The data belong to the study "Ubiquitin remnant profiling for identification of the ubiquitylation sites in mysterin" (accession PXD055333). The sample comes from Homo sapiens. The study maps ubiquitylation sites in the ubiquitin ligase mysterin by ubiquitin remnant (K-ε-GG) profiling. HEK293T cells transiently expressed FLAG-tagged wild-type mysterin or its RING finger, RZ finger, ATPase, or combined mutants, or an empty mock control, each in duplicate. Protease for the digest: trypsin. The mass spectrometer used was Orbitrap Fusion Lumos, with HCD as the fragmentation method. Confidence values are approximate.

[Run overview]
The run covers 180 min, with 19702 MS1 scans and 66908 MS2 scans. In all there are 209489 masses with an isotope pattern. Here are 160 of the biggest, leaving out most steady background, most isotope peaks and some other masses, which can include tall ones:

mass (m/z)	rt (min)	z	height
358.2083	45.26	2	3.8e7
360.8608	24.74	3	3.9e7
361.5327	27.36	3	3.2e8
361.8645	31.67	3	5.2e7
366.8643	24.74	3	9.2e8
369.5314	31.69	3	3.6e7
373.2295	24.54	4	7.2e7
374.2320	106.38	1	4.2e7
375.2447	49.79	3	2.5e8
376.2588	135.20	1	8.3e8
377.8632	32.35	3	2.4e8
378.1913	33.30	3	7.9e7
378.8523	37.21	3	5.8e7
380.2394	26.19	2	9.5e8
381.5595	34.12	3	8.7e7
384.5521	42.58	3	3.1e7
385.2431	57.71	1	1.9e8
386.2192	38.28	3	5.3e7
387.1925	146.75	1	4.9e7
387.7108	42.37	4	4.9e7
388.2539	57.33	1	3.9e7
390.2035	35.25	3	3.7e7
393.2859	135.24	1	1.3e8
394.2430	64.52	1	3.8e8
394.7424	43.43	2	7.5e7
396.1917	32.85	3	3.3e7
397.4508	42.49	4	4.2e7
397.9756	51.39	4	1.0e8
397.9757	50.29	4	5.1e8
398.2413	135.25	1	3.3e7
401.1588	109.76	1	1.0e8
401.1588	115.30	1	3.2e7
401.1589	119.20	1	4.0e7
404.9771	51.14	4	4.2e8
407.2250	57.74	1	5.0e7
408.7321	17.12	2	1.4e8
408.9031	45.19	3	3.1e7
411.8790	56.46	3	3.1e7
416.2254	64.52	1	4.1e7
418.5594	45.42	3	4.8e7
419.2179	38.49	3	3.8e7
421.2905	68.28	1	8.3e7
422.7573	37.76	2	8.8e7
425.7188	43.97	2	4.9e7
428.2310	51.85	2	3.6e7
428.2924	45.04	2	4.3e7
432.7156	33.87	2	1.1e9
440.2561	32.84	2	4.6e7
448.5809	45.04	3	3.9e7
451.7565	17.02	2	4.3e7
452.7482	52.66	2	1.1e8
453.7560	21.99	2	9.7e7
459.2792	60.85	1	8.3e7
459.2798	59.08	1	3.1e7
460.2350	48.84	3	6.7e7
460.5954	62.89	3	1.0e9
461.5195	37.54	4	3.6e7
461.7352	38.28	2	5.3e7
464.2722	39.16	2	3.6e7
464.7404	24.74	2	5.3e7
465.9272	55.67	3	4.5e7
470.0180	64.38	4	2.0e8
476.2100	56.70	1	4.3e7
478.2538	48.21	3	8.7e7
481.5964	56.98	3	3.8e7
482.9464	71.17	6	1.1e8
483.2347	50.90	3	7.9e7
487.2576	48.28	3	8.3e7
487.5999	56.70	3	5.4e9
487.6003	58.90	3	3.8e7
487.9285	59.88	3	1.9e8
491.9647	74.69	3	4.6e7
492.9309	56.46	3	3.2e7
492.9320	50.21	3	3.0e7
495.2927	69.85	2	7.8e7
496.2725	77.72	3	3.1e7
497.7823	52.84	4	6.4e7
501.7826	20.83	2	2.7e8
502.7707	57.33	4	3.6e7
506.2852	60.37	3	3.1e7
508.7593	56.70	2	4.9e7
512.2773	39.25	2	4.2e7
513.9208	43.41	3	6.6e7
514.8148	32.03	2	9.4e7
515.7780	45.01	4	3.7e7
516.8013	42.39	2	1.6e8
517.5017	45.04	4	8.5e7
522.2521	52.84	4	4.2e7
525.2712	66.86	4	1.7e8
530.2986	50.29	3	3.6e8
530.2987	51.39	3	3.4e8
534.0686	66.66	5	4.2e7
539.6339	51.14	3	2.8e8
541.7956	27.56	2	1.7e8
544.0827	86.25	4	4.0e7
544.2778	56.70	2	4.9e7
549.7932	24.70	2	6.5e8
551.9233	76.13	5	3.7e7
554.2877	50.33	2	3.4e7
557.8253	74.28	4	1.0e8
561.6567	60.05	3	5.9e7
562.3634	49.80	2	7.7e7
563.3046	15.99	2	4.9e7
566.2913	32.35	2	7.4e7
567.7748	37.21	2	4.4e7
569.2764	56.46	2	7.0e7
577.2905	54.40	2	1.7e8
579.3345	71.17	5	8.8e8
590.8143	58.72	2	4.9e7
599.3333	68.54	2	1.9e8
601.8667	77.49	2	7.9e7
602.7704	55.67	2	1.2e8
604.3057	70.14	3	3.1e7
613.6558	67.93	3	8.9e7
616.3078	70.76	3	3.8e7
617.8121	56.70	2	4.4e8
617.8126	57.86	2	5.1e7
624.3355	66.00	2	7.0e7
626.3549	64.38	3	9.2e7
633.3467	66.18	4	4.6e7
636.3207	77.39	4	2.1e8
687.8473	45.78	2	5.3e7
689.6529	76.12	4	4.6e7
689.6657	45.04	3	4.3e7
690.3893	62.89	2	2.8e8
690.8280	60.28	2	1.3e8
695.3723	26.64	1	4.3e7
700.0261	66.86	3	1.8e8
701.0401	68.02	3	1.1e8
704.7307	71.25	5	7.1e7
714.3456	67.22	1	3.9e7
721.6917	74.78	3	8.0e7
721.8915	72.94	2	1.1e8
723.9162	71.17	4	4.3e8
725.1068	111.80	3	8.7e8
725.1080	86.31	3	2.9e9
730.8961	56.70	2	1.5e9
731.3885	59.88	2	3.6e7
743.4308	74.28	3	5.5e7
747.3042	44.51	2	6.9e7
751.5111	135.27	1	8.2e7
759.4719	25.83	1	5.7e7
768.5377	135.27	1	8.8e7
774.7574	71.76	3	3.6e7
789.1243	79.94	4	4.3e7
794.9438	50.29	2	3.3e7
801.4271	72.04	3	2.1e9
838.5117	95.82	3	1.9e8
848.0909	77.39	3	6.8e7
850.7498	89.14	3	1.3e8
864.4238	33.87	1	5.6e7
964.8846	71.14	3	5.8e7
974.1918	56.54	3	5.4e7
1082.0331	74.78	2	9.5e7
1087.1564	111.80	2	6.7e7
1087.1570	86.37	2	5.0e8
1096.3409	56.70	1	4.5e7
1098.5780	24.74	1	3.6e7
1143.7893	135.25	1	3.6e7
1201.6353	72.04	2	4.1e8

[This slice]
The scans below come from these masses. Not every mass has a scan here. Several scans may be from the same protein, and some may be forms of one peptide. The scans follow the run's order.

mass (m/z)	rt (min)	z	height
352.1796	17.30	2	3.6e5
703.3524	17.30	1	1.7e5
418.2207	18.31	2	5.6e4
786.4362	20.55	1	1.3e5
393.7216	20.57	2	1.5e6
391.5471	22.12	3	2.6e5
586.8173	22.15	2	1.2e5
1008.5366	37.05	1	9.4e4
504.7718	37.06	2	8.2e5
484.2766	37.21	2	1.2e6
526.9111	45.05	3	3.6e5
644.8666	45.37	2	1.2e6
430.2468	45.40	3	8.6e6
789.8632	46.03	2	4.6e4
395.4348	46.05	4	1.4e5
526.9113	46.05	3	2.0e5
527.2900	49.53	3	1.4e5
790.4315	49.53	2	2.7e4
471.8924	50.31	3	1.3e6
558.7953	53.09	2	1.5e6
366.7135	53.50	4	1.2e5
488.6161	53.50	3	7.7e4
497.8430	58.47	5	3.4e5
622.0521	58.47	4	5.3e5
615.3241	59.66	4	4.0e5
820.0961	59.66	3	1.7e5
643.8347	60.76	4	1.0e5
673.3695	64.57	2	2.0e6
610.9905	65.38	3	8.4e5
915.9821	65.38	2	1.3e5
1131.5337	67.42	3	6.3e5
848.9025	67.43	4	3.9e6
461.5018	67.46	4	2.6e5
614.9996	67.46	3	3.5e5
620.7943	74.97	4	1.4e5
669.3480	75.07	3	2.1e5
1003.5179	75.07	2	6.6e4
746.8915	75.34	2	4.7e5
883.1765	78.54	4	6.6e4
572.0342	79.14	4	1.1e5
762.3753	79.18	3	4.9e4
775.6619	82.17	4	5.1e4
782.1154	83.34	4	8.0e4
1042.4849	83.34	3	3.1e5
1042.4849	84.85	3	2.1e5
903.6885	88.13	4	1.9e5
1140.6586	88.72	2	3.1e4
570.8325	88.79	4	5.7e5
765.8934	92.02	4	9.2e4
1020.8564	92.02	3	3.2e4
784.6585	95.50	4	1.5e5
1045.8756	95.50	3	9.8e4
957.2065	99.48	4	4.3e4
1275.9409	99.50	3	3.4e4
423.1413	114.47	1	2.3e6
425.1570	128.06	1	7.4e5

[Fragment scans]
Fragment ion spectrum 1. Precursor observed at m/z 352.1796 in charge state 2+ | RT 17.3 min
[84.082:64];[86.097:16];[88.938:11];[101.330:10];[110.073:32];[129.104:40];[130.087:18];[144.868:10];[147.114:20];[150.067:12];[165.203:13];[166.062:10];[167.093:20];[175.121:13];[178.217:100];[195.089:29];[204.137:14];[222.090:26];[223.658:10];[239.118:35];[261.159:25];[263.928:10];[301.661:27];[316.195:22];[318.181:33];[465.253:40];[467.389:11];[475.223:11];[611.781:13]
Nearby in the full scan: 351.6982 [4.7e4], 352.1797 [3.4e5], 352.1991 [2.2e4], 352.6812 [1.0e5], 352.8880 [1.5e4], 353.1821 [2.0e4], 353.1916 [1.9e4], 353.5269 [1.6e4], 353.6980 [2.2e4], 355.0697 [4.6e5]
ID: THFGGGK (high, 99%)
Source protein: Small ribosomal subunit protein eS24 (RPS24, P62847)
Interpreted peaks:
mz,ion
84.08,imm(K-NH3)
129.10,y1-H2O
465.25,y5
239.12,b2
318.18,y4
110.07,imm(H)
301.66,y6²⁺
261.16,y3
147.11,y1
130.09,y1-NH3
204.14,y2

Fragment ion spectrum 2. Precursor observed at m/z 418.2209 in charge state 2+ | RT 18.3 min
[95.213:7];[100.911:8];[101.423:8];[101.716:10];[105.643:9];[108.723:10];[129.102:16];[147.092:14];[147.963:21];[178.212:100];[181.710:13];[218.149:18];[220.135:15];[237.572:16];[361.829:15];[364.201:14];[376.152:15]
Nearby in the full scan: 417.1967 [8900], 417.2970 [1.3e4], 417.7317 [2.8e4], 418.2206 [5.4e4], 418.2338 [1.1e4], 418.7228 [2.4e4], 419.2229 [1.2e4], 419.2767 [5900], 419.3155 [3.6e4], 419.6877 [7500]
ID: KNM[Oxidation]DLAK (low, 60%)
Source protein: Chromodomain Y-like protein (CDYL, Q9Y232), if the peptide is right
Interpreted peaks:
mz,ion
218.15,y2
129.10,y1-H2O

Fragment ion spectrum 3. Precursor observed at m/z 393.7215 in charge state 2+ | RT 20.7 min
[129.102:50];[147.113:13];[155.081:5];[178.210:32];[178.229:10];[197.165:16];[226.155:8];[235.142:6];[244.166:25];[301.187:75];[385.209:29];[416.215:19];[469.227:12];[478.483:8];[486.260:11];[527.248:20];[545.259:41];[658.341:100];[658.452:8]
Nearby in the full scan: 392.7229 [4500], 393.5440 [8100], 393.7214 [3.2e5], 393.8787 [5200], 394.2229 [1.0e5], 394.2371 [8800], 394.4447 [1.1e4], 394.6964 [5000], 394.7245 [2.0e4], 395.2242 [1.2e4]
ID: KLEDGPK (high, 99%)
Source protein: Elongation factor 1-alpha 1 (EEF1A1, P68104) (or a close relative)
Interpreted peaks:
mz,ion
658.34,y6
301.19,y3
129.10,y1-H2O
545.26,y5
385.21,parent-NH3²⁺
244.17,y2
527.25,y5-H2O
416.22,y4
147.11,y1
469.23,b4-NH3
486.26,b4
226.16,y2-H2O
155.08,internal GP

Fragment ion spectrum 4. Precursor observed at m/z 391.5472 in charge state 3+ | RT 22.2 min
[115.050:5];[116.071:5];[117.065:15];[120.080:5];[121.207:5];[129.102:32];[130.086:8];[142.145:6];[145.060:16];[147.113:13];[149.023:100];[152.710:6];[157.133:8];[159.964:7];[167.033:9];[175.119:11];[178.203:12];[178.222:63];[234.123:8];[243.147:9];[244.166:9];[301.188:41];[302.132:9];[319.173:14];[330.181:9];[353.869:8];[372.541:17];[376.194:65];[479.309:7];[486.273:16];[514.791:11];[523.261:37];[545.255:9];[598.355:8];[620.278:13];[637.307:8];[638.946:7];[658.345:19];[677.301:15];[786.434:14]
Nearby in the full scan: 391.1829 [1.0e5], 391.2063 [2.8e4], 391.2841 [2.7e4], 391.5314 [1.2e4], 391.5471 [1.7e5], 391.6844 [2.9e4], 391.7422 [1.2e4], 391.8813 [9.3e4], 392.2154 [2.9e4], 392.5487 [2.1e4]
Relative to scan 3, this peptide measures about 386.19 Da heavier. Recurring here: scan 3's y1, y2, y3, y5 and y6.
ID: SGK[GG]KLEDGPK (fairly high, 95%)
Source protein: Elongation factor 1-alpha 1 (EEF1A1, P68104) (or a close relative)
Interpreted peaks:
mz,ion
301.19,y3
129.10,y1-H2O
658.35,y6
145.06,b2
117.07,a2
786.43,y7
147.11,y1
514.79,y8²⁺
545.26,y5
244.17,y2
130.09,y1-NH3

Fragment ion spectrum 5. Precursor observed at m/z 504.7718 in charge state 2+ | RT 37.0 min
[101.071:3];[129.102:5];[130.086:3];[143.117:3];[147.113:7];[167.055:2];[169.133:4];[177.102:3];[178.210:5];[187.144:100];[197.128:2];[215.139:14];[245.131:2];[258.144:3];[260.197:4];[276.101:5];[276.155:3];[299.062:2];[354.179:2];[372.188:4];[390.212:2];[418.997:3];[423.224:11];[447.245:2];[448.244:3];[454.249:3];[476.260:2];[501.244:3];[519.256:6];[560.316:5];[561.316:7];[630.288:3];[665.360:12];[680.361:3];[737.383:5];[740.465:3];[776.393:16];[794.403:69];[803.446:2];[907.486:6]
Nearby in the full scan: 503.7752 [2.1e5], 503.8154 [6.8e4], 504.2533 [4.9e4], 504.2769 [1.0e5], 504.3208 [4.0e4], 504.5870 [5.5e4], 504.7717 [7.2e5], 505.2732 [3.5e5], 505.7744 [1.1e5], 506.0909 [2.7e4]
ID: TIEK[GG]FEK (high, 99%)
Source protein: Elongation factor 1-alpha 1 (EEF1A1, P68104) (or a close relative)
Interpreted peaks:
mz,ion
187.14,a2
794.40,y5
776.39,y5-H2O
215.14,b2
665.36,y4
423.22,y3
147.11,y1
519.26,internal EK[GG]F
907.49,y6
129.10,y1-H2O
372.19,internal EK[GG]
276.16,y2
130.09,y1-NH3
454.25,y6²⁺
258.14,y2-H2O
501.24,internal EK[GG]F-H2O
354.18,internal EK[GG]-H2O
197.13,b2-H2O
390.21,internal K[GG]F

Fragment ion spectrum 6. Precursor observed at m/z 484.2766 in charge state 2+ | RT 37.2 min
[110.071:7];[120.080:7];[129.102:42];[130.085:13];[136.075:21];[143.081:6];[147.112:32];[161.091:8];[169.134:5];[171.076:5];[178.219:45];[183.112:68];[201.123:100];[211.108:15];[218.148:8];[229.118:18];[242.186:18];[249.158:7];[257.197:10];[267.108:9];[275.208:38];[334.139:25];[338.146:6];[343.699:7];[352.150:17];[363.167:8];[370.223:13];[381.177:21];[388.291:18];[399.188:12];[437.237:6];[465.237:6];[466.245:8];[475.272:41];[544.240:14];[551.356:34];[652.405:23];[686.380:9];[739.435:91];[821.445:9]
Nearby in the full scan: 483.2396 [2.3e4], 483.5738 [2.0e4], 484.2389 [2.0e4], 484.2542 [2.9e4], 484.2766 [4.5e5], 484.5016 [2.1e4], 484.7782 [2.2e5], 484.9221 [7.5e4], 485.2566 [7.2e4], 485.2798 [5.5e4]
ID: EVSTYIKK (high, 99%)
Source protein: Elongation factor 1-alpha 1 (EEF1A1, P68104) (or a close relative)
Interpreted peaks:
mz,ion
201.12,a2
739.44,y6
129.10,y1-H2O
475.27,parent-H2O²⁺
275.21,y2
551.36,y4
147.11,y1
334.14,internal STY-H2O
652.41,y5
136.08,imm(Y)
388.29,y3
229.12,b2
242.19,internal IK
352.15,internal STY
211.11,b2-H2O
370.22,y6²⁺
130.09,y1-NH3
399.19,b4-H2O
257.20,y2-H2O
821.45,b7
465.24,internal STYI

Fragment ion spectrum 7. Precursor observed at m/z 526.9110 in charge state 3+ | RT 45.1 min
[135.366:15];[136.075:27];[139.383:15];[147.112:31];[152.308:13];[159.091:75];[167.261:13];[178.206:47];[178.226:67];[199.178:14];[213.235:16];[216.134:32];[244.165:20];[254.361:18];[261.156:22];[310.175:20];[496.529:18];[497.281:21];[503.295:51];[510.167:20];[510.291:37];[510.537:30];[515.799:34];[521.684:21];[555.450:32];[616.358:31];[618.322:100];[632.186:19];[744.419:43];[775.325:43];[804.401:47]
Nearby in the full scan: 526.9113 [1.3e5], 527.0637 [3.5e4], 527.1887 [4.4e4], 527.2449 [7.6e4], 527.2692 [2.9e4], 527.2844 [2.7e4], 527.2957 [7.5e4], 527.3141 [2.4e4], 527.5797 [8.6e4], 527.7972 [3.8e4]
ID: SKWDEEWDK[GG]NK (high, 98%)
Source protein: Clathrin interactor 1 (CLINT1, Q14677)
Interpreted peaks:
mz,ion
618.32,y4
159.09,imm(W)
503.30,y3
804.40,y5
775.33,b6
216.13,b2
147.11,y1
261.16,y2

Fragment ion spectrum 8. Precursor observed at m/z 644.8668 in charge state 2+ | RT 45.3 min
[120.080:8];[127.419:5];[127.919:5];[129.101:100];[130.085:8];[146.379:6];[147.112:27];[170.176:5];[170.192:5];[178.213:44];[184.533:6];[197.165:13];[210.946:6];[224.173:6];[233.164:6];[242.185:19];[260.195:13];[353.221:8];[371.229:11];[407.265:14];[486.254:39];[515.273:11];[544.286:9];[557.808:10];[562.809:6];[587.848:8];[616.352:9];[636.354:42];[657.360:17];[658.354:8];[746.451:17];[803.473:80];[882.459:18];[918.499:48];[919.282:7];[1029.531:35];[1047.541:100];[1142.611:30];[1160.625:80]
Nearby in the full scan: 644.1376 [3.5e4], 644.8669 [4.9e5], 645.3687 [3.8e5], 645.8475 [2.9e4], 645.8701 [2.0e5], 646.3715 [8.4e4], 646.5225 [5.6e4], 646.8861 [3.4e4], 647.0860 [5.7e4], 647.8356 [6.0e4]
Compared with scan 3, this peptide measures about 502.29 Da heavier. The peaks in common include scan 3's b4 and y1. Shifted by that mass: that scan's y2 to 746.45 (y5 here), y3 to 803.47 (y6 here), y4 to 918.50 (y7 here), y5 to 1047.54 (y8 here), y6 to 1160.63 (y9 here).
ID: KLEDGPK[GG]FLK (high, 99%)
Source protein: Elongation factor 1-alpha 1 (EEF1A1, P68104) (or a close relative)
Interpreted peaks:
mz,ion
129.10,y1-H2O
1047.54,y8
803.47,y6
1160.63,y9
918.50,y7
636.35,parent-NH3²⁺
486.25,b4
1029.53,b8
1142.61,b9
147.11,y1
242.19,b2
882.46,b7
746.45,y5
407.27,y3
260.20,y2
515.27,b8²⁺
371.23,b3
544.29,internal GPK[GG]F
130.09,y1-NH3
120.08,imm(F)
562.81,b9-H2O²⁺
224.17,b2-H2O

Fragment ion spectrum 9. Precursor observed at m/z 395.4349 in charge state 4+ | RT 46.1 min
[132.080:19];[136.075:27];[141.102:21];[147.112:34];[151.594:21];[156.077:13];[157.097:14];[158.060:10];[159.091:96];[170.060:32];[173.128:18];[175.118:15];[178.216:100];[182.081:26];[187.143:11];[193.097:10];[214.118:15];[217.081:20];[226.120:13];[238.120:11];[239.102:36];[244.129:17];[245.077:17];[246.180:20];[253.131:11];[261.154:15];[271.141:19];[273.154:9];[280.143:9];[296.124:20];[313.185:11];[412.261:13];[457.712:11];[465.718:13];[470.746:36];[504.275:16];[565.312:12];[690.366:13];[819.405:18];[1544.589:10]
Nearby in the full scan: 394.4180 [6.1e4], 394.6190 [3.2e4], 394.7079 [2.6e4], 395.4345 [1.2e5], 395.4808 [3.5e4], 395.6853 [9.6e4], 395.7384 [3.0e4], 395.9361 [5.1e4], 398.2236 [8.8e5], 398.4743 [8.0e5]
ID: SK[GG]WDEEWDKNK (high, 99%)
Source protein: Clathrin interactor 1 (CLINT1, Q14677)
Interpreted peaks:
mz,ion
159.09,imm(W)
147.11,y1
819.41,y6
244.13,y2-NH3
504.28,y4
261.15,y2
465.72,y7-H2O²⁺

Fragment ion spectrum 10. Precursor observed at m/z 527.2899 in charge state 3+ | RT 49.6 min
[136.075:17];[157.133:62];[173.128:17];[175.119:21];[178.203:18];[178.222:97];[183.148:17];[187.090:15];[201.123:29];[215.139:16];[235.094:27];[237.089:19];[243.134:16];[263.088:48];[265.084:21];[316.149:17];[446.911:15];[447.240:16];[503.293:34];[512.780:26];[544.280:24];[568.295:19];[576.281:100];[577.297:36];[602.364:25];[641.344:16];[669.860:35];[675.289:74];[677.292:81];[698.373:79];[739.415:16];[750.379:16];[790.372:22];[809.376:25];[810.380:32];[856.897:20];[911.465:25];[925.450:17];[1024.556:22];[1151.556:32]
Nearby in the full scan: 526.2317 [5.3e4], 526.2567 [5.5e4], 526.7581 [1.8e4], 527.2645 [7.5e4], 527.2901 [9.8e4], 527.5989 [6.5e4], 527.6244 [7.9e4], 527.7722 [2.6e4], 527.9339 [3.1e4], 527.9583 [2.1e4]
ID: AIK[GG]ELGDHVTNLR (high, 99%)
Source protein: Ferritin heavy chain (FTH1, P02794)
Interpreted peaks:
mz,ion
698.37,y11²⁺
157.13,a2
577.30,y10²⁺
503.29,y4
512.78,y9²⁺
602.36,y5
911.47,y8
1024.56,y9
175.12,y1
568.30,y10-H2O²⁺
447.24,y8-H2O²⁺
739.42,y6

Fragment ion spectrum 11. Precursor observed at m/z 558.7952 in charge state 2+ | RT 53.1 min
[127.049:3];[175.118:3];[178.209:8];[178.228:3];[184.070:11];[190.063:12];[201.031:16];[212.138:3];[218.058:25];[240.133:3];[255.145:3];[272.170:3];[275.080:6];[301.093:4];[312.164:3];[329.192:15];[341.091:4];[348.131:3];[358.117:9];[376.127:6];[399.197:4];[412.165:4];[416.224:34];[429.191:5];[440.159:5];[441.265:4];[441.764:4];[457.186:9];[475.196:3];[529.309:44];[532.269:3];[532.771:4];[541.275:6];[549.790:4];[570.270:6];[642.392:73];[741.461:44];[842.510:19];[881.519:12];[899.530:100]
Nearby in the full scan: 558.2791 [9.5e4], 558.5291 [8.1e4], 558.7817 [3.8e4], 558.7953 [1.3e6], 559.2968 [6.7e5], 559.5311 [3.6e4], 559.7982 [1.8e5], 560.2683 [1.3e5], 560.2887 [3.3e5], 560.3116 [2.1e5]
ID: GC[Carbamidomethyl]GTVLLSGPR (high, 99%)
Source protein: Large ribosomal subunit protein eL18 (RPL18, Q07020)
Interpreted peaks:
mz,ion
899.53,y9
642.39,y6
529.31,y5
741.46,y7
416.22,y4
218.06,b2
842.51,y8
329.19,y3
881.52,y9-H2O
190.06,a2
358.12,b4-H2O
457.19,b5-H2O
376.13,b4
570.27,b6-H2O
275.08,b3
549.79,parent-H2O²⁺
399.20,y4-NH3
441.76,y9-H2O²⁺ iso1
441.27,y9-H2O²⁺
272.17,y2
475.20,b5
175.12,y1
312.16,y3-NH3
348.13,a4
255.15,y2-NH3

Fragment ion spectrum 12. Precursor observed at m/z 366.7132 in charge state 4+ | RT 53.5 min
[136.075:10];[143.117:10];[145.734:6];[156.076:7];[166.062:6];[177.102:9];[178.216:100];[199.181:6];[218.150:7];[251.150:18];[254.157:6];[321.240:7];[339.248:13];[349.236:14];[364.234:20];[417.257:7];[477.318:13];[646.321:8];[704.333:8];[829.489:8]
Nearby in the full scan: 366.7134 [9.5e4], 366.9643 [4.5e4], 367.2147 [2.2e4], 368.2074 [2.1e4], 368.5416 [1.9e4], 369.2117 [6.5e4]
ID: LLHIIIDDNK[GG]R (fairly high, 90%)
Source protein: Condensin complex subunit 3 (NCAPG, Q9BPX3)
Interpreted peaks:
mz,ion
364.23,b3
477.32,b4
646.32,y4
417.26,y2
199.18,a2

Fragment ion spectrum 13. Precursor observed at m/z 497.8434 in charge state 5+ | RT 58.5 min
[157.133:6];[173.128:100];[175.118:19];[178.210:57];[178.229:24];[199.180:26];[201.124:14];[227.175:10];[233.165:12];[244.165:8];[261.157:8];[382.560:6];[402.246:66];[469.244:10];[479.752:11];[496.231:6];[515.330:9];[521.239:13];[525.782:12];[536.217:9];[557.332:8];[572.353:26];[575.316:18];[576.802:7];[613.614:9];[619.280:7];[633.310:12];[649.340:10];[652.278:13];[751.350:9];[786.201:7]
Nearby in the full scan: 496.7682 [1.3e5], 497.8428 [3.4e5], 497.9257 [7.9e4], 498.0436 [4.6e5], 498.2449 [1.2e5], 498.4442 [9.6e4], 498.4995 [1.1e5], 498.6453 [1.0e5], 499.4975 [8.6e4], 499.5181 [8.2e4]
ID: SLENYHFVDEHGK[GG]DQGINIR (fairly high, 90%)
Source protein: Clathrin interactor 1 (CLINT1, Q14677)
Interpreted peaks:
mz,ion
173.13,a2
402.25,y3
572.35,y5
175.12,y1
201.12,b2
515.33,y4

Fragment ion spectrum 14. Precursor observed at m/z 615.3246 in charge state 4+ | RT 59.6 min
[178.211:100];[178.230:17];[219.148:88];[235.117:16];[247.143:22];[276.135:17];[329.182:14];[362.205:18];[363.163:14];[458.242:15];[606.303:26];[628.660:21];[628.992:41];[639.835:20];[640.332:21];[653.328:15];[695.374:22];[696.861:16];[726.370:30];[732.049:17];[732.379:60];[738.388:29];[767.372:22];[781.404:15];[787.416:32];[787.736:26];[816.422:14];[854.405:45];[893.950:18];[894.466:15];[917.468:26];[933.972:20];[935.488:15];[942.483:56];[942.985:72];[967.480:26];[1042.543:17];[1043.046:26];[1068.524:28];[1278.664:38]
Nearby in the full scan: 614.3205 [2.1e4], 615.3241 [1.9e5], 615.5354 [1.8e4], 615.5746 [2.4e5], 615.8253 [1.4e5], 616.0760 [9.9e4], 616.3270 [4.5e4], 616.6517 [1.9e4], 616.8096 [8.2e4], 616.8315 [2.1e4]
ID: VFQSLPHENKPLTLSNYQTNK (high, 99%)
Source protein: Cystatin-B (CSTB, P04080)
Interpreted peaks:
mz,ion
219.15,a2
942.99,y16²⁺ iso1
942.48,y16²⁺
854.41,y7
628.99,y16³⁺ iso1
1278.66,y11
1068.52,y9
606.30,internal PHENK
967.48,y8
1043.05,y18²⁺ iso1
247.14,b2
767.37,y6
695.37,y18³⁺
640.33,y11²⁺ iso1
628.66,y16³⁺
933.97,y16-NH3²⁺
639.84,y11²⁺
362.21,y3
893.95,y15²⁺
1042.54,y18²⁺
276.14,internal FQ
235.12,internal PH
653.33,y5
894.47,b16-H2O²⁺
329.18,internal QSL
816.42,y14-H2O²⁺

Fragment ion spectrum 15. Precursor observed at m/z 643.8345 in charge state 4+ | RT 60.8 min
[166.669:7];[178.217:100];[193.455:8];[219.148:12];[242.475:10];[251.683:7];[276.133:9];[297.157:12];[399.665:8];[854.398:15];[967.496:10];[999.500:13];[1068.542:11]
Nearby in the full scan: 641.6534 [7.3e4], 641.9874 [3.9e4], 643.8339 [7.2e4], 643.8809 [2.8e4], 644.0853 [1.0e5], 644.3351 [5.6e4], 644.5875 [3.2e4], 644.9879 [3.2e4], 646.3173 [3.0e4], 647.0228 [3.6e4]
Against scan 14, this peptide measures about 114.04 Da heavier. Recurring here: scan 14's y7, y8 and y9. Moved by the same mass, divided by the ion's charge: scan 14's y16²⁺ to 999.50.
ID: VFQSLPHENK[GG]PLTLSNYQTNK (low, 60%)
Source protein: Cystatin-B (CSTB, P04080), if the peptide is right
Interpreted peaks:
mz,ion
854.40,y7
999.50,y16²⁺
219.15,a2
1068.54,y9
967.50,y8

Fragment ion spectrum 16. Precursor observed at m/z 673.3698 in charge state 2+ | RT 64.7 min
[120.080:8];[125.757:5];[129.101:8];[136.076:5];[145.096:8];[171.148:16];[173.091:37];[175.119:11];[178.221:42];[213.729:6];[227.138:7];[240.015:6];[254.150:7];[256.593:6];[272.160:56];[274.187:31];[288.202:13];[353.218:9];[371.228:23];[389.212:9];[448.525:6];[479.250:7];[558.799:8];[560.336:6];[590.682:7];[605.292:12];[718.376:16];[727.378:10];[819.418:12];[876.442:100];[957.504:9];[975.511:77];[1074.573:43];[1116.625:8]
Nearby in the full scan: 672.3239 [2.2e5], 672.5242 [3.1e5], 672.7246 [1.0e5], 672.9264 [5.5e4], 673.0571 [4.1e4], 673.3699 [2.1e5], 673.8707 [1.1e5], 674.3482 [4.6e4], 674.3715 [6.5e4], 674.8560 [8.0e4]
ID: TAVVVGTITDDVR (high, 99%)
Source protein: Large ribosomal subunit protein eL18 (RPL18, Q07020)
Interpreted peaks:
mz,ion
876.44,y8
975.51,y9
272.16,b3
1074.57,y10
173.09,b2
274.19,y2
371.23,b4
718.38,y6
605.29,y5
819.42,y7
175.12,y1
353.22,b4-H2O
957.50,y9-H2O
389.21,y3
145.10,a2
479.25,y9-H2O²⁺
254.15,b3-H2O

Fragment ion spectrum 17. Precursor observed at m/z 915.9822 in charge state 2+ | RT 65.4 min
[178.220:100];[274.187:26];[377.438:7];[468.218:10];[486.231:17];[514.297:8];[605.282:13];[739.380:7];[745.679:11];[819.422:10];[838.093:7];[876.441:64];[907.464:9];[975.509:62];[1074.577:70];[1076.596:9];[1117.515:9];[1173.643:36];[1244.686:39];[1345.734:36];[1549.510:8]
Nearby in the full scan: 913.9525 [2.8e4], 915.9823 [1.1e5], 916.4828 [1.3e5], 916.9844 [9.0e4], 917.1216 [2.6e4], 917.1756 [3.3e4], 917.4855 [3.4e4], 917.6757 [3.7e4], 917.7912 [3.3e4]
Against scan 16, this peptide measures about 485.22 Da heavier. Shared peaks include that scan's y2, y5, y7, y8, y9 and y10.
ID: ENK[GG]TAVVVGTITDDVR (high, 99%)
Source protein: Large ribosomal subunit protein eL18 (RPL18, Q07020)
Interpreted peaks:
mz,ion
1074.58,y10
876.44,y8
975.51,y9
1244.69,y12
1345.73,y13
1173.64,y11
274.19,y2
486.23,b3
605.28,y5
819.42,y7
468.22,b3-H2O
907.46,parent-NH3²⁺
514.30,internal K[GG]TAV
739.38,b6-H2O

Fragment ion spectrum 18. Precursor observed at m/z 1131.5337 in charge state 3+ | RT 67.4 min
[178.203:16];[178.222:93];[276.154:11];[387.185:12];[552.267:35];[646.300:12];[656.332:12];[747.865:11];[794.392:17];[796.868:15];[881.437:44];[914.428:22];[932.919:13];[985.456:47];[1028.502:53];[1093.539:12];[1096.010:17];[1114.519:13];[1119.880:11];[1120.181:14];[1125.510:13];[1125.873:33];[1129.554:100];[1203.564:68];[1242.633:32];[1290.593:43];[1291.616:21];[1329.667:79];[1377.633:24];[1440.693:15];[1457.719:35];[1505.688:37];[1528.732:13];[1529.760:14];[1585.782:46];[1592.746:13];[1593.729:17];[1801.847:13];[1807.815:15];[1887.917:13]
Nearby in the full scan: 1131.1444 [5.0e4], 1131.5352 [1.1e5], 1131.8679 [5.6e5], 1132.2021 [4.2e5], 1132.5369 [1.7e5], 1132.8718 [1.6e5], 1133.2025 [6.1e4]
ID: LQREEEEAFASSQSSQGAQSLTFSK[GG]FEEK (high, 99%)
Source protein: Rab5 GDP/GTP exchange factor (RABGEF1, Q9UJ41)
Interpreted peaks:
mz,ion
1129.55,y8
1329.67,y10
1203.56,b10
1028.50,y7
985.46,b8
1585.78,y13
881.44,y6
1290.59,b11
1505.69,b13
1457.72,y11
552.27,y4
1125.87,parent-NH3³⁺
1242.63,y9
1377.63,b12
914.43,b7
794.39,y5
1440.69,y11-NH3
796.87,b14²⁺
1807.82,b16
932.92,b17²⁺
1887.92,y16
1114.52,b9-H2O
387.19,y3-H2O
656.33,b5
276.15,y2

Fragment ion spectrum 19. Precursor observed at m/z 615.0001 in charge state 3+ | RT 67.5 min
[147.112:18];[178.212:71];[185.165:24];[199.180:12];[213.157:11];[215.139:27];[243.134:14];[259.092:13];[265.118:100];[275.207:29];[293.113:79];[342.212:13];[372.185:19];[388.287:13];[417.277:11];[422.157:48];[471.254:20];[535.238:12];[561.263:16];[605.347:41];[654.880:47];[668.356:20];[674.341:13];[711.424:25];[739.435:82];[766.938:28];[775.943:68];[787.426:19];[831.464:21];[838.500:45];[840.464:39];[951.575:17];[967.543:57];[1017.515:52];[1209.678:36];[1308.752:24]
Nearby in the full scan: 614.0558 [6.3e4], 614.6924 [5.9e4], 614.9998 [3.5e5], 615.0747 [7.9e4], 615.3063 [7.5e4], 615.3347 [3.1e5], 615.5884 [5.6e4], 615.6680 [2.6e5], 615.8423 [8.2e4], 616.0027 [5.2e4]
Relative to scan 6, this peptide measures about 875.44 Da heavier. Recurring here: that scan's y1, y2, y3 and y6.
ID: YEEIVK[GG]EVSTYIKK (high, 99%)
Source protein: Elongation factor 1-alpha 1 (EEF1A1, P68104) (or a close relative)
Interpreted peaks:
mz,ion
265.12,a2
739.44,y6
293.11,b2
775.94,y12²⁺
967.54,y8
422.16,b3
654.88,y10²⁺
838.50,y7
605.35,y9²⁺
840.46,y13²⁺
1209.68,y9
275.21,y2
766.94,y12-H2O²⁺
215.14,internal EI-CO
711.42,y11²⁺
1308.75,y10
831.46,y13-H2O²⁺
471.25,internal VK[GG]E
372.19,internal K[GG]E
147.11,y1
243.13,internal EI
342.21,internal VK[GG]
388.29,y3
259.09,internal EE
535.24,b4

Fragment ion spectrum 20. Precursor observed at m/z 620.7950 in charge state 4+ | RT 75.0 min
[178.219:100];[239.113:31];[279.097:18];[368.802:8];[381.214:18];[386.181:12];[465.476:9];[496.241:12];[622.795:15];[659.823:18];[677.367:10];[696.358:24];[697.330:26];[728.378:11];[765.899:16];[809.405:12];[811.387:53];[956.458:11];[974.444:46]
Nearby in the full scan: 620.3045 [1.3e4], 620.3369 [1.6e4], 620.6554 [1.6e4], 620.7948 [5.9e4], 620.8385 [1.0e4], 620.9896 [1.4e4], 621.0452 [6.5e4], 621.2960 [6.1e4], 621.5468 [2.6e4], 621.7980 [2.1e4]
ID: THFGGGK[GG]TTGFGMIYDSLDYAK (fairly high, 90%)
Source protein: Small ribosomal subunit protein eS24 (RPS24, P62847)
Interpreted peaks:
mz,ion
811.39,y7
974.44,y8
239.11,b2
697.33,b13²⁺
696.36,y6
381.21,y3
279.10,internal YD
622.80,b12-H2O²⁺
386.18,b3
496.24,y4

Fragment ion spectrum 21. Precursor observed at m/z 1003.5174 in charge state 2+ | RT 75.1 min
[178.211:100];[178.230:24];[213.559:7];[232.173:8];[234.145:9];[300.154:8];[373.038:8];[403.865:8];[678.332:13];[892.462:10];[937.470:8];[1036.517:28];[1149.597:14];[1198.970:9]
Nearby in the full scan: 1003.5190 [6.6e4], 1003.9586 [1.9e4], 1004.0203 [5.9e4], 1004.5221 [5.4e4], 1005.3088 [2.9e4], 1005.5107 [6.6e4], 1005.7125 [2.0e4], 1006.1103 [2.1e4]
ID: LGELSDK[GG]IGSTIDDTISK (fairly high, 90%)
Source protein: Clathrin interactor 1 (CLINT1, Q14677)
Interpreted peaks:
mz,ion
1036.52,y10
1149.60,y11
678.33,y6
892.46,y8
234.15,y2
300.15,b3

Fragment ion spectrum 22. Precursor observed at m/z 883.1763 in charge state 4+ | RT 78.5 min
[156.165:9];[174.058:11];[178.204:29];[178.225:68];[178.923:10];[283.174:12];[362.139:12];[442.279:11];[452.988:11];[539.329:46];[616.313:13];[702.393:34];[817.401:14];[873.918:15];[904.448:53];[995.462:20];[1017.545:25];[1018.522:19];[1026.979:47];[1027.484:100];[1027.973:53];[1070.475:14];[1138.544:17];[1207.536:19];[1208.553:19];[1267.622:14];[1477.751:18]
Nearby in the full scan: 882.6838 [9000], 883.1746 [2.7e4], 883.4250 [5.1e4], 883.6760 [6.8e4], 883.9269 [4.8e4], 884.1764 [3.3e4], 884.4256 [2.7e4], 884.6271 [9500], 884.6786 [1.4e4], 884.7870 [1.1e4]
ID: FLK[GG]SGDAAIVDM[Oxidation]VPGKPM[Oxidation]C[Carbamidomethyl]VESFSDYPPLGR (fairly high, 90%)
Source protein: Elongation factor 1-alpha 1 (EEF1A1, P68104) (or a close relative)
Interpreted peaks:
mz,ion
1027.48,y18²⁺ iso1
904.45,b8
1026.98,y18²⁺
539.33,y5
702.39,y6
1017.55,b9
1207.54,y21²⁺
1477.75,b13
1138.54,y10
616.31,b11²⁺
283.17,internal PGK
362.14,internal VDM[Oxidation]
442.28,y4

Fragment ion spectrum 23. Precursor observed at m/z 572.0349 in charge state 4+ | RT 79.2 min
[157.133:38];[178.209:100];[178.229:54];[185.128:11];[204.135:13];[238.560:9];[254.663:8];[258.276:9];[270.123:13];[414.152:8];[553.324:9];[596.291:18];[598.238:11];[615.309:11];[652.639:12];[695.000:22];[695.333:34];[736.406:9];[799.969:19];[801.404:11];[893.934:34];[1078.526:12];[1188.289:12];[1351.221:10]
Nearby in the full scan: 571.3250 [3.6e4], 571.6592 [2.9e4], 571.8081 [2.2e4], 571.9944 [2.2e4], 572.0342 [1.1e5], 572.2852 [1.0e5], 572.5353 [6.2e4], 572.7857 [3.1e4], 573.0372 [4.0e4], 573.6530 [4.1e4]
ID: AIQWGEDGRPFHYLFYTGK (low, 60%)
Source protein: Small ribosomal subunit protein uS9m (MRPS9, P82933), if the peptide is right
Interpreted peaks:
mz,ion
157.13,a2
893.93,y15²⁺
596.29,y15³⁺
204.14,y2
615.31,y5
185.13,b2

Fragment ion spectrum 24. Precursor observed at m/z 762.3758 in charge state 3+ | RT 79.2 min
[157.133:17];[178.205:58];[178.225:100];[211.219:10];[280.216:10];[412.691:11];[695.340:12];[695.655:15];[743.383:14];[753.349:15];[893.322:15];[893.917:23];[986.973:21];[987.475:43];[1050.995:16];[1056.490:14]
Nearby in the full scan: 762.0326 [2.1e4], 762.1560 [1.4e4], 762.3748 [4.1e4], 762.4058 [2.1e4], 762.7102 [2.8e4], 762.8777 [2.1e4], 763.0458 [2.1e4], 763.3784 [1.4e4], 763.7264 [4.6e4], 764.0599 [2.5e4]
ID: AIQWGEDGRPFHYLFYTGK (low, 60%)
Source protein: Small ribosomal subunit protein uS9m (MRPS9, P82933), if the peptide is right
Interpreted peaks:
mz,ion
987.48,y16²⁺ iso1
893.92,y15²⁺
986.97,y16²⁺
157.13,a2
1051.00,y17²⁺
743.38,y12²⁺

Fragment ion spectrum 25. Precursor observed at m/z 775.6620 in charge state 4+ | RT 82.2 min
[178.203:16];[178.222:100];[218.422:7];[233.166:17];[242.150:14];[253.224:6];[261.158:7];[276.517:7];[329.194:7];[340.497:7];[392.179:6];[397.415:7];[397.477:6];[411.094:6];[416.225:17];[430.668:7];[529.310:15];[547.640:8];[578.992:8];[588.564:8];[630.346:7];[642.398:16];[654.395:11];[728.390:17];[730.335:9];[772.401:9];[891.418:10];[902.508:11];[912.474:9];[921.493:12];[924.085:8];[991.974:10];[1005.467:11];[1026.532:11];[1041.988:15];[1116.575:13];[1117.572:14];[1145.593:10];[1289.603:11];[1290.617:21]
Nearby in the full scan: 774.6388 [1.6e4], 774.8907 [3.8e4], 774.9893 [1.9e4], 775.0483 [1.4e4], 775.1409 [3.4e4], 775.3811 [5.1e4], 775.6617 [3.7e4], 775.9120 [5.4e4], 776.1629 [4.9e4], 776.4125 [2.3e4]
ID: AGGK[GG]ILTFDQLALDSPK[GG]GC[Carbamidomethyl]GTVLLSGPR (very low, 35%)
Source protein: Large ribosomal subunit protein eL18 (RPL18, Q07020), if the peptide is right
Interpreted peaks:
mz,ion
728.39,y13²⁺
416.23,y4
642.40,y6
529.31,y5
1117.57,y11 iso1
1116.58,y11
921.49,y17²⁺
902.51,b8
654.40,b6
1145.59,b10
912.47,y17-H2O²⁺
329.19,y3

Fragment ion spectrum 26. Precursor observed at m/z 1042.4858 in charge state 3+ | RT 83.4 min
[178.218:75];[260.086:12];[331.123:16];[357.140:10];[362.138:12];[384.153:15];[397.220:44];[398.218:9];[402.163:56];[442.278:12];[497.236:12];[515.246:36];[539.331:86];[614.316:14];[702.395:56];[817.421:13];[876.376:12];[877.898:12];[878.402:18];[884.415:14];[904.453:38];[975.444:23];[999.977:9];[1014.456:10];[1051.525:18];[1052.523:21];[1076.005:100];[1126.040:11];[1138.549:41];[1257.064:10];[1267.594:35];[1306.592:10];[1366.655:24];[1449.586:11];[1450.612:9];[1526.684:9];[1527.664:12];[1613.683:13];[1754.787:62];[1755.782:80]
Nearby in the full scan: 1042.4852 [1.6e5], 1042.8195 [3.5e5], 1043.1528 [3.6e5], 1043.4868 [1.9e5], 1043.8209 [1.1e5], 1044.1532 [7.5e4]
Relative to scan 22, the neutral mass is about 404.24 Da lighter. The peaks in common include that scan's y4, y5, y6 and y10.
ID: SGDAAIVDM[Oxidation]VPGK[GG]PMC[Carbamidomethyl]VESFSDYPPLGR (high, 99%)
Source protein: Elongation factor 1-alpha 1 (EEF1A1, P68104) (or a close relative)
Interpreted peaks:
mz,ion
1076.01,y18²⁺
539.33,y5
1755.78,y15 iso1
1754.79,y15
402.16,b5
702.40,y6
397.22,internal PGK[GG]
1138.55,y10
904.45,y8
515.25,b6
1267.59,y11
1366.66,y12
975.44,b10
1052.52,y9 iso1
1051.53,y9
878.40,y15²⁺ iso1
331.12,b4
384.15,b5-H2O
614.32,b7
817.42,y7
876.38,b9
877.90,y15²⁺
497.24,b6-H2O
442.28,y4
362.14,internal VDM[Oxidation]
260.09,b3
1526.68,y13

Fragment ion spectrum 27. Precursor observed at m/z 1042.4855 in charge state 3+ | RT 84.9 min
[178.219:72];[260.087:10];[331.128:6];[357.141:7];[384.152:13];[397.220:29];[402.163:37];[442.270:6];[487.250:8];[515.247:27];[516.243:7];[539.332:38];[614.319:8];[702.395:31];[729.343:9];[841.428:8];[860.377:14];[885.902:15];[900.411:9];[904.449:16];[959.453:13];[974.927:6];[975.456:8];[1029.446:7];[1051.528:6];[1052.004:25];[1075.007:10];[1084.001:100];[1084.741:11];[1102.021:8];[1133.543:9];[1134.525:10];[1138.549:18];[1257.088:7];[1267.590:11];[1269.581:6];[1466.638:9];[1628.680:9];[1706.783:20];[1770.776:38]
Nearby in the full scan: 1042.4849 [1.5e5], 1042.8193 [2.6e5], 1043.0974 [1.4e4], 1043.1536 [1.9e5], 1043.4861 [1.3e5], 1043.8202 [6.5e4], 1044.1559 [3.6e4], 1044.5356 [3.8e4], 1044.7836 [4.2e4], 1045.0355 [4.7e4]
The same precursor as scan 26, but 2 min later. A modification may sit on another residue here, which would move the fragments between the two sites. The peaks in common include that scan's b7, y4, y5, y6, y8, y9, y10 and y11.
ID: SGDAAIVDMVPGK[GG]PM[Oxidation]C[Carbamidomethyl]VESFSDYPPLGR (high, 99%)
Source protein: Elongation factor 1-alpha 1 (EEF1A1, P68104) (or a close relative)
Interpreted peaks:
mz,ion
1084.00,y18²⁺
539.33,y5
1770.78,y15
402.16,b5
702.40,y6
397.22,internal PGK[GG]
515.25,b6
1052.00,y18-CH4SO²⁺
1706.78,y15-CH4SO
1138.55,y10
904.45,y8
885.90,y15²⁺
860.38,b9
959.45,b10
384.15,b5-H2O
1267.59,y11
1075.01,y18-H2O²⁺
260.09,b3
1133.54,y19²⁺
729.34,b8
614.32,b7
487.25,a6
1029.45,b19-NH3²⁺
1051.53,y9
442.27,y4
331.13,b4

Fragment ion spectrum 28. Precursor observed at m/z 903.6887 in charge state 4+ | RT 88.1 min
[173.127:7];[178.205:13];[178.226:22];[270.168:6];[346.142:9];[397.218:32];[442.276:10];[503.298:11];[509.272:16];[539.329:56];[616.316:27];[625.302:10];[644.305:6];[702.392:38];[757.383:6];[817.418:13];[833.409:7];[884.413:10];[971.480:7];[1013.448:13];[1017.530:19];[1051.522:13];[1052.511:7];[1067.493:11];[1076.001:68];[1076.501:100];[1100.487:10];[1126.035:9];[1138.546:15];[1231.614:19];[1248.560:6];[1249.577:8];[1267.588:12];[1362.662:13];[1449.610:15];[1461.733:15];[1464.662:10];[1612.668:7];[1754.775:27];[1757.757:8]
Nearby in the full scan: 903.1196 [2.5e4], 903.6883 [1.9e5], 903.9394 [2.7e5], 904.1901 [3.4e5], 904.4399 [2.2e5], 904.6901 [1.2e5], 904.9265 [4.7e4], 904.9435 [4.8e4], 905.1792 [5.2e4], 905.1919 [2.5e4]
Compared with scan 22, the neutral mass is about 82.05 Da heavier. The peaks in common include scan 22's b9, b11²⁺, y4, y5, y6 and y10. Moved by the same mass, divided by the ion's charge: scan 22's y21²⁺ to 1248.56.
ID: FLK[GG]SGDAAIVDMVPGK[GG]PMC[Carbamidomethyl]VESFSDYPPLGR (low, 50%)
Source protein: Elongation factor 1-alpha 1 (EEF1A1, P68104) (or a close relative), if the peptide is right
Interpreted peaks:
mz,ion
1076.50,y18²⁺ iso1
1076.00,y18²⁺
539.33,y5
702.39,y6
397.22,internal PGK[GG]
1754.78,y15
616.32,b11²⁺
1231.61,b11
1017.53,b9
509.27,b9²⁺
1138.55,y10
1461.73,b13
1051.52,y9
817.42,y7
1362.66,b12
1267.59,y11
1067.49,y18-NH3²⁺
503.30,b3
442.28,y4
625.30,y11-H2O²⁺
346.14,internal VDM
1249.58,y11-H2O
833.41,b7
270.17,y5²⁺
1248.56,y21²⁺

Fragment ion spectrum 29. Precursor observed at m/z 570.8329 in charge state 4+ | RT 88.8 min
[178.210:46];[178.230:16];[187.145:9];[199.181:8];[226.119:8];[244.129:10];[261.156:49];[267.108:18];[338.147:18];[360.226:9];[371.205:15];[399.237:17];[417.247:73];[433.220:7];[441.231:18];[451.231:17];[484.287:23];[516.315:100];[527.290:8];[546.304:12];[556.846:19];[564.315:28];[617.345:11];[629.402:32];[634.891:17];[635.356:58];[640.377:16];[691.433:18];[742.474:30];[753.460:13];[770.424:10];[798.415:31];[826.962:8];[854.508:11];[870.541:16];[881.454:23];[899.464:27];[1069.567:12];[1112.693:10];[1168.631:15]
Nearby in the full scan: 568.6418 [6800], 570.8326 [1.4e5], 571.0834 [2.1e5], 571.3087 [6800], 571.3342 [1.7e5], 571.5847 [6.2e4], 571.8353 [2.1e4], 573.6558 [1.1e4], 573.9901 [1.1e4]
ID: EHALLAYTLGVK[GG]QLIVGVNK (high, 99%)
Source protein: Elongation factor 1-alpha 1 (EEF1A1, P68104) (or a close relative)
Interpreted peaks:
mz,ion
516.32,y5
417.25,y4
635.36,b6
261.16,y2
629.40,y6
798.42,b7
742.47,y7
564.32,b5
899.46,b8
484.29,internal K[GG]QL
881.45,b8-H2O
556.85,y9²⁺
441.23,b8-H2O²⁺
338.15,b3
267.11,b2
691.43,y12²⁺
451.23,b4
399.24,y4-H2O
634.89,y11²⁺
870.54,y8
371.21,internal K[GG]Q
1168.63,b11
546.30,b5-H2O
1069.57,b10
617.35,b6-H2O
244.13,y2-NH3
1112.69,y9
770.42,a7
360.23,y3
226.12,b4²⁺
433.22,b4-H2O

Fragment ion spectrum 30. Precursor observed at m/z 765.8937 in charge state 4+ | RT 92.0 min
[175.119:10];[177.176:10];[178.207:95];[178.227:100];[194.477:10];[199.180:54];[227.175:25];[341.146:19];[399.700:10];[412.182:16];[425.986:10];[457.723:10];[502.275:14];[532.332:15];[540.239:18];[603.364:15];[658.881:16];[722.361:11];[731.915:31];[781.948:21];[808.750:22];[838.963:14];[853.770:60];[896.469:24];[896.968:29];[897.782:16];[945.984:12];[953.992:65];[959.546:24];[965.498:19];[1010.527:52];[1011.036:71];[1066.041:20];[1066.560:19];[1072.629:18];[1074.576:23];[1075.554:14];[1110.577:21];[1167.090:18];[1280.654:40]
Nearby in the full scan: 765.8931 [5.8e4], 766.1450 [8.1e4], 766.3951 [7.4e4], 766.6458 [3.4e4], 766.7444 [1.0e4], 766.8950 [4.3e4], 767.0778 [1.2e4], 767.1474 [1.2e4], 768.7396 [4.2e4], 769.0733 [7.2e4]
ID: LLGSMPENAQIDDDVFDKINK[GG]AMLIR (high, 99%)
Source protein: Condensin complex subunit 3 (NCAPG, Q9BPX3)
Interpreted peaks:
mz,ion
1011.04,y16²⁺ iso1
953.99,y15²⁺
853.77,y21³⁺
199.18,a2
1010.53,y16²⁺
731.92,y11²⁺
896.97,y14²⁺ iso1
227.18,b2
896.47,y14²⁺
959.55,y7
1074.58,y17²⁺
1066.04,y17-NH3²⁺
341.15,internal PEN
1072.63,y8
1167.09,y19²⁺
540.24,internal PENAQ
412.18,internal PENA
603.36,y5
532.33,y4
838.96,y13²⁺
502.28,b5
175.12,y1

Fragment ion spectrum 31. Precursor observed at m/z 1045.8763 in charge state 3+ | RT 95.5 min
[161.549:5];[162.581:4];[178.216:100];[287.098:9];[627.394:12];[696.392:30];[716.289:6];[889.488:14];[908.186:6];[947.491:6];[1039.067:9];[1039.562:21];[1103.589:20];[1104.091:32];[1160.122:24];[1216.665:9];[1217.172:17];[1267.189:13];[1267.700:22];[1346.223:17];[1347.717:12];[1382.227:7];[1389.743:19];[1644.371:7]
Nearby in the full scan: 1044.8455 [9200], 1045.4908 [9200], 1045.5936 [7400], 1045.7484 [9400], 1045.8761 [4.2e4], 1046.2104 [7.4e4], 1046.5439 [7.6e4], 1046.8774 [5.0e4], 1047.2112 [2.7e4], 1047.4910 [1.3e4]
ID: DGNASGTTLLEALDC[Carbamidomethyl]ILPPTRPTDK[GG]PLR (fairly high, 90%)
Source protein: Elongation factor 1-alpha 1 (EEF1A1, P68104) (or a close relative)
Interpreted peaks:
mz,ion
1104.09,y18²⁺ iso1
696.39,y11²⁺
1160.12,y19²⁺
1267.70,y21²⁺ iso1
1039.56,y17²⁺ iso1
1103.59,y18²⁺
1389.74,y24²⁺
1346.22,y23²⁺
1217.17,y20²⁺ iso1
889.49,y14²⁺
1267.19,y21²⁺
627.39,y4
1039.07,y17²⁺
1216.67,y20²⁺
287.10,b3

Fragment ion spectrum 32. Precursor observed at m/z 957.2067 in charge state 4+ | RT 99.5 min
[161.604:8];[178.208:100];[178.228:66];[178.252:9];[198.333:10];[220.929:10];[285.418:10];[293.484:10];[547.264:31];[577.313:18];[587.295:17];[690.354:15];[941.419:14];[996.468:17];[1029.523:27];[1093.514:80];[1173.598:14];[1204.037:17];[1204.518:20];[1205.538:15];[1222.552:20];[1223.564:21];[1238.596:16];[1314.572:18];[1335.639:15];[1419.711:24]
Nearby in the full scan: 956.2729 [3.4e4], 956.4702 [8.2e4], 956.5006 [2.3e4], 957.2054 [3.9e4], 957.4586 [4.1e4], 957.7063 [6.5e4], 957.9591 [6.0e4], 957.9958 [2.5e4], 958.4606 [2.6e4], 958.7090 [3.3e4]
ID: K[GG]IGYNPDTVAFVPISGWNGDNMLEPSANM[Oxidation]PWFK (fairly high, 90%)
Source protein: Elongation factor 1-alpha 1 (EEF1A1, P68104) (or a close relative)
Interpreted peaks:
mz,ion
1093.51,y9
547.26,y9²⁺
1419.71,b12
1223.56,y10 iso1
1222.55,y10
577.31,y4
587.30,b10²⁺
996.47,y8
1204.04,y21²⁺
1335.64,y11
690.35,b5
1205.54,y10-NH3
1173.60,b10

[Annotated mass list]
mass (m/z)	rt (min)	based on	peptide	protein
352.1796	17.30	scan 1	THFGGGK	RPS24
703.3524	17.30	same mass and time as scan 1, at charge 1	THFGGGK	RPS24
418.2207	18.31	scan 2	KNM[Oxidation]DLAK (uncertain)	CDYL, if the peptide is right
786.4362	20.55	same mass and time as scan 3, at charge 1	KLEDGPK	EEF1A1 (or a close relative)
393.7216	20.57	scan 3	KLEDGPK	EEF1A1 (or a close relative)
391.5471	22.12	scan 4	SGK[GG]KLEDGPK	EEF1A1 (or a close relative)
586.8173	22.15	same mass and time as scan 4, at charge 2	SGK[GG]KLEDGPK	EEF1A1 (or a close relative)
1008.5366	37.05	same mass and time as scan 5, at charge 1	TIEK[GG]FEK	EEF1A1 (or a close relative)
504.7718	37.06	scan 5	TIEK[GG]FEK	EEF1A1 (or a close relative)
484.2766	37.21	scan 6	EVSTYIKK	EEF1A1 (or a close relative)
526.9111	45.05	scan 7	SKWDEEWDK[GG]NK	CLINT1
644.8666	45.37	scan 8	KLEDGPK[GG]FLK	EEF1A1 (or a close relative)
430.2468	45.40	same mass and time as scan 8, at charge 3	KLEDGPK[GG]FLK	EEF1A1 (or a close relative)
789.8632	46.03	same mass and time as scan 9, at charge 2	SK[GG]WDEEWDKNK	CLINT1
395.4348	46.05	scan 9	SK[GG]WDEEWDKNK	CLINT1
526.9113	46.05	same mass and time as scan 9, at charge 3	SK[GG]WDEEWDKNK	CLINT1
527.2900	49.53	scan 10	AIK[GG]ELGDHVTNLR	FTH1
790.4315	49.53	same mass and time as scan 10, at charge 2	AIK[GG]ELGDHVTNLR	FTH1
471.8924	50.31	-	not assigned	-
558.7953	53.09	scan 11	GC[Carbamidomethyl]GTVLLSGPR	RPL18
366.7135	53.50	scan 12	LLHIIIDDNK[GG]R	NCAPG
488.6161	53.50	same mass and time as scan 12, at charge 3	LLHIIIDDNK[GG]R	NCAPG
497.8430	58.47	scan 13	SLENYHFVDEHGK[GG]DQGINIR	CLINT1
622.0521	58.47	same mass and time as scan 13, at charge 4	SLENYHFVDEHGK[GG]DQGINIR	CLINT1
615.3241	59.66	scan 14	VFQSLPHENKPLTLSNYQTNK	CSTB
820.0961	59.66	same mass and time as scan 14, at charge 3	VFQSLPHENKPLTLSNYQTNK	CSTB
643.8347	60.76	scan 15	VFQSLPHENK[GG]PLTLSNYQTNK (uncertain)	CSTB, if the peptide is right
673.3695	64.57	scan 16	TAVVVGTITDDVR	RPL18
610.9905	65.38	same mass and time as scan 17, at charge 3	ENK[GG]TAVVVGTITDDVR	RPL18
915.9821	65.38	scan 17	ENK[GG]TAVVVGTITDDVR	RPL18
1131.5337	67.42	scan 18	LQREEEEAFASSQSSQGAQSLTFSK[GG]FEEK	RABGEF1
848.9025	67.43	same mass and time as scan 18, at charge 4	LQREEEEAFASSQSSQGAQSLTFSK[GG]FEEK	RABGEF1
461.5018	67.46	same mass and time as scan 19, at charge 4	YEEIVK[GG]EVSTYIKK	EEF1A1 (or a close relative)
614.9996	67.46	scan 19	YEEIVK[GG]EVSTYIKK	EEF1A1 (or a close relative)
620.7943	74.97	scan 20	THFGGGK[GG]TTGFGMIYDSLDYAK	RPS24
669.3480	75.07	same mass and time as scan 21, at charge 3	LGELSDK[GG]IGSTIDDTISK	CLINT1
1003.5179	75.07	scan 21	LGELSDK[GG]IGSTIDDTISK	CLINT1
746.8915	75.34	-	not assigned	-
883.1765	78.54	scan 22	FLK[GG]SGDAAIVDM[Oxidation]VPGKPM[Oxidation]C[Carbamidomethyl]VESFSDYPPLGR	EEF1A1 (or a close relative)
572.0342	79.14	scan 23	AIQWGEDGRPFHYLFYTGK (uncertain)	MRPS9, if the peptide is right
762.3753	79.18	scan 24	AIQWGEDGRPFHYLFYTGK (uncertain)	MRPS9, if the peptide is right
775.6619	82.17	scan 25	AGGK[GG]ILTFDQLALDSPK[GG]GC[Carbamidomethyl]GTVLLSGPR (only a guess)	RPL18, if the peptide is right
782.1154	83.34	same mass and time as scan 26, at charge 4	SGDAAIVDM[Oxidation]VPGK[GG]PMC[Carbamidomethyl]VESFSDYPPLGR	EEF1A1 (or a close relative)
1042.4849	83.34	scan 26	SGDAAIVDM[Oxidation]VPGK[GG]PMC[Carbamidomethyl]VESFSDYPPLGR	EEF1A1 (or a close relative)
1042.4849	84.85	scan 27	SGDAAIVDMVPGK[GG]PM[Oxidation]C[Carbamidomethyl]VESFSDYPPLGR	EEF1A1 (or a close relative)
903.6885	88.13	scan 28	FLK[GG]SGDAAIVDMVPGK[GG]PMC[Carbamidomethyl]VESFSDYPPLGR (uncertain)	EEF1A1 (or a close relative), if the peptide is right
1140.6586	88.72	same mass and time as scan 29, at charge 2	EHALLAYTLGVK[GG]QLIVGVNK	EEF1A1 (or a close relative)
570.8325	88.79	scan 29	EHALLAYTLGVK[GG]QLIVGVNK	EEF1A1 (or a close relative)
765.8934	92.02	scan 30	LLGSMPENAQIDDDVFDKINK[GG]AMLIR	NCAPG
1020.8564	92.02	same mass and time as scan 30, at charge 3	LLGSMPENAQIDDDVFDKINK[GG]AMLIR	NCAPG
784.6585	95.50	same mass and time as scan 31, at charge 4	DGNASGTTLLEALDC[Carbamidomethyl]ILPPTRPTDK[GG]PLR	EEF1A1 (or a close relative)
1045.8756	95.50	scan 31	DGNASGTTLLEALDC[Carbamidomethyl]ILPPTRPTDK[GG]PLR	EEF1A1 (or a close relative)
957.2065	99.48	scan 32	K[GG]IGYNPDTVAFVPISGWNGDNMLEPSANM[Oxidation]PWFK	EEF1A1 (or a close relative)
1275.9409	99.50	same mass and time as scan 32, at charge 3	K[GG]IGYNPDTVAFVPISGWNGDNMLEPSANM[Oxidation]PWFK	EEF1A1 (or a close relative)
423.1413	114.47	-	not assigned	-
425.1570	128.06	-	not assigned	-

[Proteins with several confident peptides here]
- Scans 1 and 20: 2 peptides of Small ribosomal subunit protein eS24 (RPS24, P62847). These scans cover residues 62-83 of its 133 residues.
- Scans 3, 4, 5, 6, 8, 19, 22, 26, 27, 29, 31 and 32: 11 peptides of Elongation factor 1-alpha 1 (EEF1A1, P68104). These scans cover residues 38-44, 135-154, 167-212, 220-247 and 383-423 of its 462 residues. Each could also come from a close relative. Scan 28 may belong here too.
- Scans 7, 9, 13 and 21: 3 peptides of Clathrin interactor 1 (CLINT1, Q14677). These scans cover residues 110-129, 182-192 and 201-218 of its 625 residues.
- Scans 11, 16 and 17: 3 peptides of Large ribosomal subunit protein eL18 (RPL18, Q07020). These scans cover residues 76-91 and 133-143 of its 188 residues. Scan 25 may belong here too.
- Scans 12 and 30: 2 peptides of Condensin complex subunit 3 (NCAPG, Q9BPX3). These scans cover residues 125-150 and 448-458 of its 1015 residues.